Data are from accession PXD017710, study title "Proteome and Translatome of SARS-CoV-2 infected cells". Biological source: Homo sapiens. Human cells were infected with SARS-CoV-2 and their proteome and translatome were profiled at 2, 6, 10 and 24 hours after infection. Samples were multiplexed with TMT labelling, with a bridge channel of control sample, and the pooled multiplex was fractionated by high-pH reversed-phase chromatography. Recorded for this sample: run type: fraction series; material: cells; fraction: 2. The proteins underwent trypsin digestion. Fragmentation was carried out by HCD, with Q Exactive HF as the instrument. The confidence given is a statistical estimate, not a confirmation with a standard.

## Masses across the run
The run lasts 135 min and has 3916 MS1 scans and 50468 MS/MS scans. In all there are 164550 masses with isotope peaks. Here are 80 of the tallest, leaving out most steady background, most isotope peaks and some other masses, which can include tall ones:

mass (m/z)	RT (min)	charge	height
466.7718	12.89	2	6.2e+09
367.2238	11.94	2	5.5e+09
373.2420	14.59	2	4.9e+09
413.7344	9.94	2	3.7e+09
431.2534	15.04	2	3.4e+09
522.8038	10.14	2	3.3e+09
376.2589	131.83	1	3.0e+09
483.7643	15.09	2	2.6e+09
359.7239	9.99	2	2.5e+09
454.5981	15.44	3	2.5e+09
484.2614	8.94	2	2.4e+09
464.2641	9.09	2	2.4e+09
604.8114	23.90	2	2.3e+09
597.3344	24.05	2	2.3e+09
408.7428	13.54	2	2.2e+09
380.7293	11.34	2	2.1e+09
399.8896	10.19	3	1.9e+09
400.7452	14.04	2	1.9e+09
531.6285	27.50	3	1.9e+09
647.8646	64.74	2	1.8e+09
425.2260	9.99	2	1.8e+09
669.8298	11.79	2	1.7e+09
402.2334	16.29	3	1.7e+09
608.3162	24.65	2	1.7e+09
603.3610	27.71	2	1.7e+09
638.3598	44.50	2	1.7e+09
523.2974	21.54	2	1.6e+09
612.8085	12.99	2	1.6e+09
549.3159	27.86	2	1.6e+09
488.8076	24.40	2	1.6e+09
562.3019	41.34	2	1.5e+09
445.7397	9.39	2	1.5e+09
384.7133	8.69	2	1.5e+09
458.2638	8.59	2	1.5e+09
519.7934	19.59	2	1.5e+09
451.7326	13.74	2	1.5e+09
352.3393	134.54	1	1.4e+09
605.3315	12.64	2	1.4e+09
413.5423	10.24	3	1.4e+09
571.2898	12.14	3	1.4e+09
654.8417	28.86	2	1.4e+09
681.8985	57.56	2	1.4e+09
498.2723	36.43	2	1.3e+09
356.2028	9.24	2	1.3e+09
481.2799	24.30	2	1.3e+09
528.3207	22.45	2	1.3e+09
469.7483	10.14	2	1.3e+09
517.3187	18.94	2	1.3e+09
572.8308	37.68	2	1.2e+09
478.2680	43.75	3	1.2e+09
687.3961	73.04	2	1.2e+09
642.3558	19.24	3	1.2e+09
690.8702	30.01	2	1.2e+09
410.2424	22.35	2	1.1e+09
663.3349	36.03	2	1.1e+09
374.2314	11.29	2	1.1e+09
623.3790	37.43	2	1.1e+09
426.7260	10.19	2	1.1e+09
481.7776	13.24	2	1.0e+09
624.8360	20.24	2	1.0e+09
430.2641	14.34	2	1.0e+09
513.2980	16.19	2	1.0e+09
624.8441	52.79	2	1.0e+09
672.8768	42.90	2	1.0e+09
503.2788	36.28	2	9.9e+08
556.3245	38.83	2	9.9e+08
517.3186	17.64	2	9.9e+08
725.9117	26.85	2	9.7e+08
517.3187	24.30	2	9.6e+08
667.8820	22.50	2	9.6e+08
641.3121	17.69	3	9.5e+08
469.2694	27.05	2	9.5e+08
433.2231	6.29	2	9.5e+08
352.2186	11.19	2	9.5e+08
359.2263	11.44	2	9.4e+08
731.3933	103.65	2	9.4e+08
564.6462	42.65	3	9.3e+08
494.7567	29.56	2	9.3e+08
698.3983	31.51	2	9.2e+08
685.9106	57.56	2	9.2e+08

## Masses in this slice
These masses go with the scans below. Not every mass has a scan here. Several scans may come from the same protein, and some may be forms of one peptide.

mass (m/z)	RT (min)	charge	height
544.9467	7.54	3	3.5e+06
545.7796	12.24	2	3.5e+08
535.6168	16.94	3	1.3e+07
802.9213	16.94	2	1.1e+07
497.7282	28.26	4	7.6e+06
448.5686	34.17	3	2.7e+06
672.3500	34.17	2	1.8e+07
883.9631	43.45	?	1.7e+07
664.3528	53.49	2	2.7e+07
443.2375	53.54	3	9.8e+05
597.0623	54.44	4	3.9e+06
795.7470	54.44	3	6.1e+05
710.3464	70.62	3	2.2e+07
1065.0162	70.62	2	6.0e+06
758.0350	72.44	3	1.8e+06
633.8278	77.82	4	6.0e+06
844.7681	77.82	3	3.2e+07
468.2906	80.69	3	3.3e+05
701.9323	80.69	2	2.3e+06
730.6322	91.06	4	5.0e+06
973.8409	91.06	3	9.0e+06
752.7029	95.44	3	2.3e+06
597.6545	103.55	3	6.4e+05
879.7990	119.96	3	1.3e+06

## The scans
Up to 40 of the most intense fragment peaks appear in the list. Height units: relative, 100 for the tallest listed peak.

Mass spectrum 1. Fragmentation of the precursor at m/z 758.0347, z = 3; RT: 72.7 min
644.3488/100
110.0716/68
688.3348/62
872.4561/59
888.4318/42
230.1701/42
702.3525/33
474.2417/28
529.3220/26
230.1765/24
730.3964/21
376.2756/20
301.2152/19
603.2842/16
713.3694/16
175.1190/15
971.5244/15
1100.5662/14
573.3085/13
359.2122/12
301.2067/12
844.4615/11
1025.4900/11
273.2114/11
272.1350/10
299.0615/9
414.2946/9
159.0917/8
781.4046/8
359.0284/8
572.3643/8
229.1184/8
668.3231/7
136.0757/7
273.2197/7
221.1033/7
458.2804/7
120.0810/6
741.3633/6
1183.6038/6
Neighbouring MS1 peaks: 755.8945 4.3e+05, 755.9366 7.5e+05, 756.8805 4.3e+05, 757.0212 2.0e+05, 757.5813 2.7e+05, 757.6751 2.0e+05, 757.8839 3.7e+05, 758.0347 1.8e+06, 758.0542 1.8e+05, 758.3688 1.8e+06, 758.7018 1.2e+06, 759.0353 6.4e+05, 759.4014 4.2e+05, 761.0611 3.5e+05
ID: [TMT6plex]-EVDDALVEM[Oxidation]HWVEGQNR (confidence 99%)
Interpreted peaks: 175.1190: y1 +R | 474.2417: y4 +GQN | 603.2842: y5 +E | 702.3525: y6 +V | 888.4318: y7 +W | 1025.4900: y8 +H | 359.2122: b1 +[TMT6plex]-E | 458.2804: b2 +V | 573.3085: b3 +D | 688.3348: b4 +D | 872.4561: b6 +AL | 971.5244: b7 +V | 1100.5662: b8 +E | 272.1350: y2-NH3 | 741.3633: b5-H2O | 1183.6038: b9-CH4SO | 844.4615: a6 | 229.1184: internal-VE | 110.0716: imm(H) | 159.0917: imm(W) | 230.1701: tag ion

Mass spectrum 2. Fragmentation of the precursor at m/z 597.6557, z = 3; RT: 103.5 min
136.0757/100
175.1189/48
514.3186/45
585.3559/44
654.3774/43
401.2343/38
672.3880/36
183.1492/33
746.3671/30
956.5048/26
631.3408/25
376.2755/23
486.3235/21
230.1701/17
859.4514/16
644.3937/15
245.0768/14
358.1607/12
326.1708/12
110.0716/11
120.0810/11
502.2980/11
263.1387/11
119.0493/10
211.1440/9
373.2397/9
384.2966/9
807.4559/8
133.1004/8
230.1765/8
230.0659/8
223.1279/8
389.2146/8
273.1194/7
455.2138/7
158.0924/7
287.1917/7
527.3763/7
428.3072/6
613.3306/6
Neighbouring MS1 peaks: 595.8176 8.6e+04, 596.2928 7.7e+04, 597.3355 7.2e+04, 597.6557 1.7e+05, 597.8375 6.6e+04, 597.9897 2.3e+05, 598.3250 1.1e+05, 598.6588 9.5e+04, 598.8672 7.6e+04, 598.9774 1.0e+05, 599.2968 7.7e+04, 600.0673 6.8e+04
ID: [TMT6plex]-GNLASYPIDELVDR (confidence 99%)
Interpreted peaks: 175.1189: y1 +R | 389.2146: y3 +VD | 502.2980: y4 +L | 631.3408: y5 +E | 746.3671: y6 +D | 859.4514: y7 +I | 956.5048: y8 +P | 287.1917: b1 +[TMT6plex]-G | 401.2343: b2 +N | 514.3186: b3 +L | 585.3559: b4 +A | 672.3880: b5 +S | 158.0924: y1-NH3 | 273.1194: y2-NH3 | 613.3306: y5-H2O | 654.3774: b5-H2O | 373.2397: a2 | 486.3235: a3 | 644.3937: a5 | 183.1492: internal-PI-CO | 211.1440: internal-PI | 245.0768: internal-DE | 326.1708: internal-PID | 358.1607: internal-IDE | 455.2138: internal-PIDE | 136.0757: imm(Y) | 230.1701: tag ion

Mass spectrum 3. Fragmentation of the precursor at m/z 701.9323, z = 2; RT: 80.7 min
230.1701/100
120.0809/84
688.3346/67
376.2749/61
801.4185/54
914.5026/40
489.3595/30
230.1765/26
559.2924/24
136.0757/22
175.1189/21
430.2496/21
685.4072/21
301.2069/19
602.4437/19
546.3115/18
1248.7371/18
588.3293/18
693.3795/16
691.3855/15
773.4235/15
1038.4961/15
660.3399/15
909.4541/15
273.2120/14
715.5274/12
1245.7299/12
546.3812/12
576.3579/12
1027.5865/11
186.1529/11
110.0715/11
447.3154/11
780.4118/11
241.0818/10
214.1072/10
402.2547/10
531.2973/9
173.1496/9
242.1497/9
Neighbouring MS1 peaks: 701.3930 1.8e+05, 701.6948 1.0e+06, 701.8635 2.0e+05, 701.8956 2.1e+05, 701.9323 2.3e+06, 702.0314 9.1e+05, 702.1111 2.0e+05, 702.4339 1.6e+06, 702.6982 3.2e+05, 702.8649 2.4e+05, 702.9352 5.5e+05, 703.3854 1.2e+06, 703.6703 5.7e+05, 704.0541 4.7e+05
ID: [TMT6plex]-AEEELLLK[TMT6plex] (confidence 99%)
Interpreted peaks: 376.2749: y1 +K[TMT6plex] | 489.3595: y2 +L | 602.4437: y3 +L | 715.5274: y4 +L | 301.2069: b1 +[TMT6plex]-A | 430.2496: b2 +E | 559.2924: b3 +E | 688.3346: b4 +E | 801.4185: b5 +L | 914.5026: b6 +L | 1027.5865: b7 +L | 273.2120: a1 | 402.2547: a2 | 531.2973: a3 | 660.3399: a4 | 773.4235: a5 | 230.1701: tag ion

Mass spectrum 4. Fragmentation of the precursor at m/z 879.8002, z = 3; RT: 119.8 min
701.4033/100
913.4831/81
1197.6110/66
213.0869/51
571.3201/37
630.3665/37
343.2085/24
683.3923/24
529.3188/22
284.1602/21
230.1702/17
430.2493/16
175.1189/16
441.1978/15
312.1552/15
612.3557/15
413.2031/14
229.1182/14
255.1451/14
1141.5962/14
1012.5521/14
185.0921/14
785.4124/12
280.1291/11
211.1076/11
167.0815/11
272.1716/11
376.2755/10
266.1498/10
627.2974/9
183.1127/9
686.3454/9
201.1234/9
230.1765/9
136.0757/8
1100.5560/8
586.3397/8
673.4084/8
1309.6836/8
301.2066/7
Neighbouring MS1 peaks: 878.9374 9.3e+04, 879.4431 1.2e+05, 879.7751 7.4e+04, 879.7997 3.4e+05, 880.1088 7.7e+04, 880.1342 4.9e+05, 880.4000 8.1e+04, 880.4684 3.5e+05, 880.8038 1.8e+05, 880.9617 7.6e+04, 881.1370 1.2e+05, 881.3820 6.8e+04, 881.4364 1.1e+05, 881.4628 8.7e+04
ID: [TMT6plex]-AEVTAPDVEVSLPSVEVDVEAPR (confidence 99%)
Interpreted peaks: 175.1189: y1 +R | 272.1716: y2 +P | 343.2085: y3 +A | 571.3201: y5 +VE | 686.3454: y6 +D | 785.4124: y7 +V | 1100.5560: y10 +SVE | 1197.6110: y11 +P | 301.2066: b1 +[TMT6plex]-A | 430.2493: b2 +E | 529.3188: b3 +V | 630.3665: b4 +T | 701.4033: b5 +A | 913.4831: b7 +PD | 1012.5521: b8 +V | 1141.5962: b9 +E | 255.1451: y2-NH3 | 612.3557: b4-H2O | 683.3923: b5-H2O | 1309.6836: b11-H2O | 673.4084: a5 | 167.0815: internal-PS-H2O | 183.1127: internal-VT-H2O | 185.0921: internal-PS | 201.1234: internal-VT | 211.1076: internal-EV-H2O | 213.0869: internal-PD | 229.1182: internal-EV | 266.1498: internal-PSV-H2O | 284.1602: internal-PSV | 312.1552: internal-PDV | 413.2031: internal-PSVE | 441.1978: internal-PDVE | 627.2974: internal-PDVEVS | 230.1702: tag ion

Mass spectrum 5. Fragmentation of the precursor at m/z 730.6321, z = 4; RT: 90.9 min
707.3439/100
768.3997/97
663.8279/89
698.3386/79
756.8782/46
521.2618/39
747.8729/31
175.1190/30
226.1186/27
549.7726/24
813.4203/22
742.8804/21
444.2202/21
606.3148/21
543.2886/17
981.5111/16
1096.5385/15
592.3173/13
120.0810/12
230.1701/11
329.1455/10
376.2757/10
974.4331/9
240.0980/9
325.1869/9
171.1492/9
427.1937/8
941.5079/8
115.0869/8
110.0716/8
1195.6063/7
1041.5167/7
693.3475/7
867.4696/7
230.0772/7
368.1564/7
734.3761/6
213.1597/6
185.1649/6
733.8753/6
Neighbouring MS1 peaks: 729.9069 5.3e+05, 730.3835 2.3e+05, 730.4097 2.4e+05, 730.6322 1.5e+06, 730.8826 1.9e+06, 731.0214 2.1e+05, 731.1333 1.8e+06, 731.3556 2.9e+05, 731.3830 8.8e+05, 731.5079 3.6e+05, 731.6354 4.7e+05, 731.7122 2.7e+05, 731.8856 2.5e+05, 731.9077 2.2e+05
ID: [TMT6plex]-DRPQEADGIDSVIVVDNVPQVGPDR (confidence 99%)
Interpreted peaks: 175.1190: y1 +R | 444.2202: y4 +GPD | 543.2886: y5 +V | 768.3997: y7 +PQ | 867.4696: y8 +V | 981.5111: y9 +N | 1096.5385: y10 +D | 1195.6063: y11 +V | 1041.5167: b7 | 521.2618: b7 2+ | 549.7726: b8 2+ +G | 606.3148: b9 2+ +I | 663.8279: b10 2+ +D | 707.3439: b11 2+ +S | 756.8782: b12 2+ +V | 813.4203: b13 2+ +I | 427.1937: y4-NH3 | 698.3386: b11-H2O 2+ | 747.8729: b12-H2O 2+ | 185.1649: internal-VI-CO | 213.1597: internal-VI | 226.1186: internal-PQ | 230.0772: internal-DN | 325.1869: internal-VPQ | 329.1455: internal-QEA | 230.1701: tag ion

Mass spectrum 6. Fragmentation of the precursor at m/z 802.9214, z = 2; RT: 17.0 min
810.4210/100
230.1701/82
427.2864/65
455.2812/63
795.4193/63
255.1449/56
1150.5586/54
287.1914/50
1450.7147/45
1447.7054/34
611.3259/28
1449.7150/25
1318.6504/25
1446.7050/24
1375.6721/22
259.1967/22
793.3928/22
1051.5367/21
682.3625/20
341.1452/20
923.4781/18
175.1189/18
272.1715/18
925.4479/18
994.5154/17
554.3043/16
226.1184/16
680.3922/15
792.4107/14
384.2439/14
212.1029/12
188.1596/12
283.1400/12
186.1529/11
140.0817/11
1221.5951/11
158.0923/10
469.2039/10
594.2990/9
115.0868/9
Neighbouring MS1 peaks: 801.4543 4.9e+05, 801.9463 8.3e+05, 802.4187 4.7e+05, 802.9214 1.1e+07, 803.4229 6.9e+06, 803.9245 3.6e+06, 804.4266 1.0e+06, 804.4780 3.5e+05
ID: [TMT6plex]-GPAPQDQAGPGGAPR (confidence 99%)
Interpreted peaks: 175.1189: y1 +R | 272.1715: y2 +P | 554.3043: y6 | 611.3259: y7 +G | 682.3625: y8 +A | 810.4210: y9 +Q | 925.4479: y10 +D | 1150.5586: y12 +PQ | 1221.5951: y13 +A | 1318.6504: y14 +P | 287.1914: b1 +[TMT6plex]-G | 384.2439: b2 +P | 455.2812: b3 +A | 680.3922: b5 +PQ | 795.4193: b6 +D | 923.4781: b7 +Q | 994.5154: b8 +A | 1051.5367: b9 +G | 158.0923: y1-NH3 | 255.1449: y2-NH3 | 594.2990: y7-NH3 | 793.3928: y9-NH3 | 259.1967: a1 | 427.2864: a3 | 212.1029: internal-GPG | 226.1184: internal-PQ | 283.1400: internal-AGPG | 341.1452: internal-PQD | 469.2039: internal-PQDQ | 230.1701: tag ion

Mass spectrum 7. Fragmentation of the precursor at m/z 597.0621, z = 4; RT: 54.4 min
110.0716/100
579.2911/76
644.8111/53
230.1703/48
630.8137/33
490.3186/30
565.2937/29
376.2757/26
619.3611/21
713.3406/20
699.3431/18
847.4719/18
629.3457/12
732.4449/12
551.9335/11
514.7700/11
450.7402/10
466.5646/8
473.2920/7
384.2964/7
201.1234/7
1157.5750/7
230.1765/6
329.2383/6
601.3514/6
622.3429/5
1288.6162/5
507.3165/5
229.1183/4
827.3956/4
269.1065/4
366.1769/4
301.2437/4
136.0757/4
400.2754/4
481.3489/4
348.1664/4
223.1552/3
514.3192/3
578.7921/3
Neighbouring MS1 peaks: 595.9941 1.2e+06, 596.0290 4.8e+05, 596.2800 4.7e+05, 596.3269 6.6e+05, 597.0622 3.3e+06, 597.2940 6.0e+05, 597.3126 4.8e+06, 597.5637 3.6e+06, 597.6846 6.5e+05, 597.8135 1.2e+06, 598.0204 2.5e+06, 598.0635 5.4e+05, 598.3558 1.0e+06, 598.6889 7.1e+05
ID: [TMT6plex]-VANDRDQEMHIDLENK[TMT6plex] (confidence 99%)
Interpreted peaks: 376.2757: y1 +K[TMT6plex] | 490.3186: y2 +N | 619.3611: y3 +E | 732.4449: y4 +L | 847.4719: y5 +D | 329.2383: b1 +[TMT6plex]-V | 400.2754: b2 +A | 514.3192: b3 +N | 629.3457: b4 +D | 450.7402: b6 2+ +RD | 514.7700: b7 2+ +Q | 1157.5750: b8 +E | 579.2911: b8 2+ | 1288.6162: b9 +M | 644.8111: b9 2+ | 713.3406: b10 2+ +H | 827.3956: b12 2+ +ID | 551.9335: b12 3+ | 473.2920: y2-NH3 | 601.3514: y3-H2O | 301.2437: a1 | 201.1234: internal-ID-CO | 229.1183: internal-ID | 269.1065: internal-MH | 366.1769: internal-HID | 110.0716: imm(H) | 230.1703: tag ion

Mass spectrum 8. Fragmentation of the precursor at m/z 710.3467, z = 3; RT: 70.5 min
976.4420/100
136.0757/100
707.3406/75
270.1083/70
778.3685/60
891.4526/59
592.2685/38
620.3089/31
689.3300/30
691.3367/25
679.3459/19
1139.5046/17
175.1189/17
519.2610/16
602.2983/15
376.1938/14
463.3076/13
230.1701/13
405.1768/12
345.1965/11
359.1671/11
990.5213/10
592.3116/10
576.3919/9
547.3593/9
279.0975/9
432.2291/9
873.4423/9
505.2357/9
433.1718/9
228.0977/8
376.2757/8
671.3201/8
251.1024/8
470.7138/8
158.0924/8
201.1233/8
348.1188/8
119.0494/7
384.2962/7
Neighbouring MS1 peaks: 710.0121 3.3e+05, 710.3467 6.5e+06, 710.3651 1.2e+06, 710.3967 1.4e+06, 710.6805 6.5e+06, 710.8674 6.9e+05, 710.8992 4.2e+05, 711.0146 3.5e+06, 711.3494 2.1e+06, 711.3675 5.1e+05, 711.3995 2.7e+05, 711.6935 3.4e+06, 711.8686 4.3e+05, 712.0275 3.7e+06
ID: [TMT6plex]-DSSTSPGDYVLSVSENSR (confidence 99%)
Interpreted peaks: 175.1189: y1 +R | 376.1938: y3 +NS | 505.2357: y4 +E | 592.2685: y5 +S | 691.3367: y6 +V | 778.3685: y7 +S | 891.4526: y8 +L | 990.5213: y9 +V | 345.1965: b1 +[TMT6plex]-D | 432.2291: b2 +S | 519.2610: b3 +S | 620.3089: b4 +T | 707.3406: b5 +S | 976.4420: b8 +PGD | 1139.5046: b9 +Y | 158.0924: y1-NH3 | 359.1671: y3-NH3 | 873.4423: y8-H2O | 602.2983: b4-H2O | 689.3300: b5-H2O | 592.3116: a4 | 679.3459: a5 | 201.1233: internal-LS | 251.1024: internal-DY-CO | 270.1083: internal-PGD | 279.0975: internal-DY | 433.1718: internal-PGDY | 136.0757: imm(Y) | 230.1701: tag ion

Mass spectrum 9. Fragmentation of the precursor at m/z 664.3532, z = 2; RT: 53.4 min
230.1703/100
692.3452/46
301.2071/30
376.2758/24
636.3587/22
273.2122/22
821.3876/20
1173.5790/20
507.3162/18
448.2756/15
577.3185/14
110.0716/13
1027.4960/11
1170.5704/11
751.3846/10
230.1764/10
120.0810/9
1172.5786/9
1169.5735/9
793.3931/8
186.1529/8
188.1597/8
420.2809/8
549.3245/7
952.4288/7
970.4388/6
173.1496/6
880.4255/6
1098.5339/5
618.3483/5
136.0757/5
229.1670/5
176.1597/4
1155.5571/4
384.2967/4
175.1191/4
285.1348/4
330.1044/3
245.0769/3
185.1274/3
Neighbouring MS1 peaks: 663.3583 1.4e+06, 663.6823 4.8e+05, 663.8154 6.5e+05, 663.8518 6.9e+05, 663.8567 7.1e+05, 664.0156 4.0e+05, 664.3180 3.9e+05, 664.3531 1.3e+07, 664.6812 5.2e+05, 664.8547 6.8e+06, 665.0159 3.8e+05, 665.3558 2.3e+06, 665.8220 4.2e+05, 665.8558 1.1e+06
ID: [TMT6plex]-AFEDEMK[TMT6plex] (confidence 99%)
Interpreted peaks: 376.2758: y1 +K[TMT6plex] | 507.3162: y2 +M | 636.3587: y3 +E | 751.3846: y4 +D | 880.4255: y5 +E | 1027.4960: y6 +F | 301.2071: b1 +[TMT6plex]-A | 448.2756: b2 +F | 577.3185: b3 +E | 692.3452: b4 +D | 821.3876: b5 +E | 952.4288: b6 +M | 618.3483: y3-H2O | 273.2122: a1 | 420.2809: a2 | 549.3245: a3 | 793.3931: a5 | 245.0769: internal-ED | 120.0810: imm(F) | 230.1703: tag ion

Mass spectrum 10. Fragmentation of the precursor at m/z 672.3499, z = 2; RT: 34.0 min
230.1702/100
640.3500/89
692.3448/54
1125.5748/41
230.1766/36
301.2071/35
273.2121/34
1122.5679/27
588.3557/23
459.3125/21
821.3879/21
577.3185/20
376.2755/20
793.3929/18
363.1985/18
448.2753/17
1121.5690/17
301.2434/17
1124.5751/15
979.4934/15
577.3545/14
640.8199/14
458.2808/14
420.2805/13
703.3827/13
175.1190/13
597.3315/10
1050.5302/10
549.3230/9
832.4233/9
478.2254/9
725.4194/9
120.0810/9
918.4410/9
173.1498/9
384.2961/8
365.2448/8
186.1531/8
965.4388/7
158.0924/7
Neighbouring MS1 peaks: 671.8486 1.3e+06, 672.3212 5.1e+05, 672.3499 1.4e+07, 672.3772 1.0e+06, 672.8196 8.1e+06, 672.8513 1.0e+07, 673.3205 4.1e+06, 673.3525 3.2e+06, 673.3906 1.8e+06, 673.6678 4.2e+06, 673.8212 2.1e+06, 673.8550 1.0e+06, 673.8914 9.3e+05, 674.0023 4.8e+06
Relative to scan 9, this peptide measures about 15.99 Da heavier. Recurring here: scan 9's b1, b2, b3, b4, b5 and y1.
ID: [TMT6plex]-AFEDEM[Oxidation]K[TMT6plex] (confidence 99%)
Interpreted peaks: 376.2755: y1 +K[TMT6plex] | 301.2071: b1 +[TMT6plex]-A | 448.2753: b2 +F | 577.3185: b3 +E | 692.3448: b4 +D | 821.3879: b5 +E | 459.3125: y2-CH4SO | 588.3557: y3-CH4SO | 703.3827: y4-CH4SO | 832.4233: y5-CH4SO | 979.4934: y6-CH4SO | 273.2121: a1 | 420.2805: a2 | 549.3230: a3 | 793.3929: a5 | 640.3500: parent-CH4SO 2+ | 120.0810: imm(F) | 230.1702: tag ion

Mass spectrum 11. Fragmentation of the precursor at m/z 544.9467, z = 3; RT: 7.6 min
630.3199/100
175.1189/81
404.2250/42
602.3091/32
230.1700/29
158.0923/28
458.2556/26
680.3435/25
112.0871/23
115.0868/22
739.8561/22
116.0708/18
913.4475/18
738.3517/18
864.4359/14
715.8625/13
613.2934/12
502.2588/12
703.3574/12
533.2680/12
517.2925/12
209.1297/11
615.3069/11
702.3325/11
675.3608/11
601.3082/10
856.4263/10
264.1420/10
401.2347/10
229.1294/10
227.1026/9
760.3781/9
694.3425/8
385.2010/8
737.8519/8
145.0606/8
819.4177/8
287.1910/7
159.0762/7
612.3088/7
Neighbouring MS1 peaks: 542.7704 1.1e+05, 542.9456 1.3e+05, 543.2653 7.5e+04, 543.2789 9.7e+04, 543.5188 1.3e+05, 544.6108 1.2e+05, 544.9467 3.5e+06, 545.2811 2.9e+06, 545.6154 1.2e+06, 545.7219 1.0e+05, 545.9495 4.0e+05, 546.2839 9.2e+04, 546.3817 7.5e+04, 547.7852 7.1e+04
ID: [TMT6plex]-GGGGSGTGSRPEGTAR (confidence 99%)
Interpreted peaks: 175.1189: y1 +R | 404.2250: y4 +GTA | 533.2680: y5 +E | 630.3199: y6 +P | 287.1910: b1 +[TMT6plex]-G | 401.2347: b3 +GG | 458.2556: b4 +G | 602.3091: b6 +SG | 703.3574: b7 +T | 760.3781: b8 +G | 502.2588: b10 2+ +SR | 615.3069: b12 2+ +PE | 694.3425: b14 2+ +GT | 158.0923: y1-NH3 | 229.1294: y2-NH3 | 612.3088: y6-H2O | 613.2934: y6-NH3 | 385.2010: y7-NH3 2+ | 856.4263: y8-NH3 | 913.4475: y9-NH3 | 675.3608: a7 | 145.0606: internal-GS | 159.0762: internal-GT | 227.1026: internal-PE | 112.0871: imm(R-NH3) | 230.1700: tag ion

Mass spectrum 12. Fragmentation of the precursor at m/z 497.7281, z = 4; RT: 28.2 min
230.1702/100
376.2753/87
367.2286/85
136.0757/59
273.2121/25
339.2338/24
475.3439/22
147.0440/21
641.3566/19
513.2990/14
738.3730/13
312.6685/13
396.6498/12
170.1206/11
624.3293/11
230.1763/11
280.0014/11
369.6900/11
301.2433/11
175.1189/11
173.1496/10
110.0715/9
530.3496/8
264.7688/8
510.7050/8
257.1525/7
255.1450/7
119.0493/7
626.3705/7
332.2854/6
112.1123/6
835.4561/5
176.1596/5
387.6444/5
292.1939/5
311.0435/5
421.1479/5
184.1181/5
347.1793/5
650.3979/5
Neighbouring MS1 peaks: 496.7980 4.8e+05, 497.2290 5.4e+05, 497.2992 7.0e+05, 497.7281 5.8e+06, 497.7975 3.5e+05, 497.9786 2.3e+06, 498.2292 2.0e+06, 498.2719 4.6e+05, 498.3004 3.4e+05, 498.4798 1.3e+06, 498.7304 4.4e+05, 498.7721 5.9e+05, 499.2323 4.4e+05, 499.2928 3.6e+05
ID: no reliable match

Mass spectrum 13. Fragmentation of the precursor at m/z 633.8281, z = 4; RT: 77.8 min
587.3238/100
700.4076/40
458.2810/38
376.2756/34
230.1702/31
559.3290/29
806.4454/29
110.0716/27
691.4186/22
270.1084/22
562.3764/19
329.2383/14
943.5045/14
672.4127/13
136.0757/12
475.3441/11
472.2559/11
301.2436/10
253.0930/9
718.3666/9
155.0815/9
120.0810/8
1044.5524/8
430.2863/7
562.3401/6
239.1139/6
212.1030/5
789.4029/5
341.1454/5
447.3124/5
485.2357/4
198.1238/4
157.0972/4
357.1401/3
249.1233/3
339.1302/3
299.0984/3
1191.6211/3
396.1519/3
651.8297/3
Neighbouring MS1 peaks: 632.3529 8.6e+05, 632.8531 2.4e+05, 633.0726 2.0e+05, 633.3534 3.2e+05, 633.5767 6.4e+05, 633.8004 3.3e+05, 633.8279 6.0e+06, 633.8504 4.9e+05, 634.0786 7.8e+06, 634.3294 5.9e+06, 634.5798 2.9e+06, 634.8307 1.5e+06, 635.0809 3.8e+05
ID: [TMT6plex]-VEELPGDSGVEFTHDESVK[TMT6plex] (confidence 99%)
Interpreted peaks: 376.2756: y1 +K[TMT6plex] | 475.3441: y2 +V | 562.3764: y3 +S | 691.4186: y4 +E | 806.4454: y5 +D | 943.5045: y6 +H | 472.2559: y6 2+ | 1044.5524: y7 +T | 1191.6211: y8 +F | 329.2383: b1 +[TMT6plex]-V | 458.2810: b2 +E | 587.3238: b3 +E | 700.4076: b4 +L | 651.8297: y9-H2O 2+ | 301.2436: a1 | 430.2863: a2 | 559.3290: a3 | 672.4127: a4 | 155.0815: internal-PG | 157.0972: internal-GV | 239.1139: internal-TH | 249.1233: internal-FT | 253.0930: internal-HD | 270.1084: internal-PGD | 357.1401: internal-PGDS | 110.0716: imm(H) | 120.0810: imm(F) | 230.1702: tag ion

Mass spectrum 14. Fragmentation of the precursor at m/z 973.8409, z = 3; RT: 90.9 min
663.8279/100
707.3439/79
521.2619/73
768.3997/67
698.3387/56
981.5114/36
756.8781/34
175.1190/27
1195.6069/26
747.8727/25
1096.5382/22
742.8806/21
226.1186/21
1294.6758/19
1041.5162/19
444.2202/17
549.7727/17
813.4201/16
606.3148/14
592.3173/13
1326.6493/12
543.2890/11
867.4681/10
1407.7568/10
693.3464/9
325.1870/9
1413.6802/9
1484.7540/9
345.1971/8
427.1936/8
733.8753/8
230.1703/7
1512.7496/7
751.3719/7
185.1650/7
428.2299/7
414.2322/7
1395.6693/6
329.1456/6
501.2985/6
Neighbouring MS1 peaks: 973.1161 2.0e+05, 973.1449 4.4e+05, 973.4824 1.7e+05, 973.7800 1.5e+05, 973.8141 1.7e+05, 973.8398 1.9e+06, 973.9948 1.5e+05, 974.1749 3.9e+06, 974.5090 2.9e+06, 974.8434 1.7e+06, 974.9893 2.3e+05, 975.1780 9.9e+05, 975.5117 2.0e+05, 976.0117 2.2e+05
Same neutral mass as scan 5, in a different charge state and at about the same time. Recurring here: that scan's y1, y4, y5, y7, y8, y9, y10 and y11.
ID: [TMT6plex]-DRPQEADGIDSVIVVDNVPQVGPDR (confidence 99%)
Interpreted peaks: 175.1190: y1 +R | 444.2202: y4 +GPD | 543.2890: y5 +V | 768.3997: y7 +PQ | 867.4681: y8 +V | 981.5114: y9 +N | 1096.5382: y10 +D | 1195.6069: y11 +V | 1294.6758: y12 +V | 1407.7568: y13 +I | 345.1971: b1 +[TMT6plex]-D | 501.2985: b2 +R | 428.2299: b5 2+ +PQE | 1041.5162: b7 +AD | 521.2619: b7 2+ | 549.7727: b8 2+ +G | 606.3148: b9 2+ +I | 1326.6493: b10 +D | 663.8279: b10 2+ | 1413.6802: b11 +S | 707.3439: b11 2+ | 1512.7496: b12 +V | 756.8781: b12 2+ | 813.4201: b13 2+ +I | 427.1936: y4-NH3 | 751.3719: y7-NH3 | 1395.6693: b11-H2O | 698.3387: b11-H2O 2+ | 747.8727: b12-H2O 2+ | 1484.7540: a12 | 226.1186: internal-PQ | 325.1870: internal-VPQ | 329.1456: internal-QEA | 230.1703: tag ion

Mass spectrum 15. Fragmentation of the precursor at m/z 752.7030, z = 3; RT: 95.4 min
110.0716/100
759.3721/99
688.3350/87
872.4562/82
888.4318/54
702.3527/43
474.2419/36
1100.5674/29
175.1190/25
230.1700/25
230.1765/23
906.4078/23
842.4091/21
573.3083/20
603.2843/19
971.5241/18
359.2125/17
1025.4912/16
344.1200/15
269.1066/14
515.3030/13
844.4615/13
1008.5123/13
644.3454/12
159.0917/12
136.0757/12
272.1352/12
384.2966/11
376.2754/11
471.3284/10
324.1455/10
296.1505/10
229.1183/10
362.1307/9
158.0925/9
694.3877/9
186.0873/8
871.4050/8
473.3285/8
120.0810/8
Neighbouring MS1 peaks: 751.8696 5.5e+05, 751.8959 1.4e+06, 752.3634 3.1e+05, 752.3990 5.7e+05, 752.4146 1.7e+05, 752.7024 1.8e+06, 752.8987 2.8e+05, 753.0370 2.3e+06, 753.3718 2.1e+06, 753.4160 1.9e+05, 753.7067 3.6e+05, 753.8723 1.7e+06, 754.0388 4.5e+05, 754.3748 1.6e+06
Against scan 1, this peptide measures about 16.00 Da lighter. Recurring here: that scan's b7, b8, y1, y4, y5, y6, y7 and y8.
ID: [TMT6plex]-EVDDALVEMHWVEGQNR (confidence 99%)
Interpreted peaks: 175.1190: y1 +R | 474.2419: y4 +GQN | 603.2843: y5 +E | 702.3527: y6 +V | 888.4318: y7 +W | 1025.4912: y8 +H | 359.2125: b1 +[TMT6plex]-E | 573.3083: b3 +VD | 688.3350: b4 +D | 759.3721: b5 +A | 872.4562: b6 +L | 971.5241: b7 +V | 1100.5674: b8 +E | 158.0925: y1-NH3 | 272.1352: y2-NH3 | 871.4050: y7-NH3 | 844.4615: a6 | 186.0873: internal-GQ | 229.1183: internal-VE | 269.1066: internal-MH | 296.1505: internal-HW-CO | 324.1455: internal-HW | 110.0716: imm(H) | 159.0917: imm(W) | 230.1700: tag ion
Probably co-isolated: [TMT6plex]-VADEM[Oxidation]DVMLGQEVGYSIR, 3+, precursor 753.04. Ions: 515.3030: b3 | 644.3454: b4 | 694.3877: y6 | 906.4078: b6 | 1008.5123: y9

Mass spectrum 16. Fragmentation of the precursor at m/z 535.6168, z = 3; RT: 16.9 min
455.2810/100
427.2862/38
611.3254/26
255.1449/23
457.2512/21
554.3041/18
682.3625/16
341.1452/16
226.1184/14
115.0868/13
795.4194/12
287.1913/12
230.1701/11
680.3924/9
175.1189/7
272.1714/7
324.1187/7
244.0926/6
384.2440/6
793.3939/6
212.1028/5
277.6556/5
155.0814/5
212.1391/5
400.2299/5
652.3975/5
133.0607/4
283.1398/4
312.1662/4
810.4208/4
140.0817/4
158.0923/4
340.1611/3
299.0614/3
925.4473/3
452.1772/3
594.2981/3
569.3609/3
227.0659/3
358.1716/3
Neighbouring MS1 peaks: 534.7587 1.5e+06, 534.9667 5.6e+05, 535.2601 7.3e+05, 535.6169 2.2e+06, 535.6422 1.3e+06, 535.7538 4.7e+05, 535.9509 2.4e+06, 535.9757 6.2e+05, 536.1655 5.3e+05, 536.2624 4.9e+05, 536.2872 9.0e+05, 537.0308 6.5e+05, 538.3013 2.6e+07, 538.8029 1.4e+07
Same neutral mass as scan 6, at another charge and at about the same time. The peaks in common include scan 6's b6, y1, y2, y6, y7, y8, y9 and y10.
ID: [TMT6plex]-GPAPQDQAGPGGAPR (confidence 99%)
Interpreted peaks: 175.1189: y1 +R | 272.1714: y2 +P | 400.2299: y4 +GA | 457.2512: y5 +G | 554.3041: y6 +P | 277.6556: y6 2+ | 611.3254: y7 +G | 682.3625: y8 +A | 810.4208: y9 +Q | 925.4473: y10 +D | 287.1913: b1 +[TMT6plex]-G | 384.2440: b2 +P | 455.2810: b3 +A | 680.3924: b5 +PQ | 795.4194: b6 +D | 158.0923: y1-NH3 | 255.1449: y2-NH3 | 594.2981: y7-NH3 | 793.3939: y9-NH3 | 427.2862: a3 | 652.3975: a5 | 155.0814: internal-GP | 212.1028: internal-GPG | 226.1184: internal-PQ | 244.0926: internal-QD | 283.1398: internal-AGPG | 341.1452: internal-PQD | 230.1701: tag ion

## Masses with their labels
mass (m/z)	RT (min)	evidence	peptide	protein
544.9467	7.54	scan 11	[TMT6plex]-GGGGSGTGSRPEGTAR	MAP7D2
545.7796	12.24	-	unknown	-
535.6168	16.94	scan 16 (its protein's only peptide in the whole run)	[TMT6plex]-GPAPQDQAGPGGAPR	CLPTM1 (rests on one peptide)
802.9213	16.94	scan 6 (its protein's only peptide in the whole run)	[TMT6plex]-GPAPQDQAGPGGAPR	CLPTM1 (rests on one peptide)
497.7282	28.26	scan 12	unknown	-
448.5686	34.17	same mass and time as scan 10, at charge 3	[TMT6plex]-AFEDEM[Oxidation]K[TMT6plex]	BZW2
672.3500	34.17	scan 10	[TMT6plex]-AFEDEM[Oxidation]K[TMT6plex]	BZW2
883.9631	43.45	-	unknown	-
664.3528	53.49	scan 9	[TMT6plex]-AFEDEMK[TMT6plex]	BZW2
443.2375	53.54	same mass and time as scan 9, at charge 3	[TMT6plex]-AFEDEMK[TMT6plex]	BZW2
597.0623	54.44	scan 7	[TMT6plex]-VANDRDQEMHIDLENK[TMT6plex]	CWC22
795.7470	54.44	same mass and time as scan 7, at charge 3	[TMT6plex]-VANDRDQEMHIDLENK[TMT6plex]	CWC22
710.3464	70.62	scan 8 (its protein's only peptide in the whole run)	[TMT6plex]-DSSTSPGDYVLSVSENSR	CRK (rests on one peptide)
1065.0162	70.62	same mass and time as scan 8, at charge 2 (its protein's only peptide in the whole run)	[TMT6plex]-DSSTSPGDYVLSVSENSR	CRK (rests on one peptide)
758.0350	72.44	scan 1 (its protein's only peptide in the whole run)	[TMT6plex]-EVDDALVEM[Oxidation]HWVEGQNR	METTL16 (rests on one peptide)
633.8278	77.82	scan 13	[TMT6plex]-VEELPGDSGVEFTHDESVK[TMT6plex]	FBXO2
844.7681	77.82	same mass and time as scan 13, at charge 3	[TMT6plex]-VEELPGDSGVEFTHDESVK[TMT6plex]	FBXO2
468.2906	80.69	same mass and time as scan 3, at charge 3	[TMT6plex]-AEEELLLK[TMT6plex]	MAP7D2
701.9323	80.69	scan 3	[TMT6plex]-AEEELLLK[TMT6plex]	MAP7D2
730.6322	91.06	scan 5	[TMT6plex]-DRPQEADGIDSVIVVDNVPQVGPDR	EIF3B
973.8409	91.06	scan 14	[TMT6plex]-DRPQEADGIDSVIVVDNVPQVGPDR	EIF3B
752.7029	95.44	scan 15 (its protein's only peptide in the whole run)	[TMT6plex]-EVDDALVEMHWVEGQNR	METTL16 (rests on one peptide)
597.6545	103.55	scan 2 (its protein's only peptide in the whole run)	[TMT6plex]-GNLASYPIDELVDR	CDKAL1 (rests on one peptide)
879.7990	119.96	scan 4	[TMT6plex]-AEVTAPDVEVSLPSVEVDVEAPR	AHNAK2

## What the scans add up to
- Scans 3 and 11: 2 peptides of MAP7 domain-containing protein 2 (MAP7D2, Q96T17). These scans cover residues 4-19 and 484-491 of its 732 residues.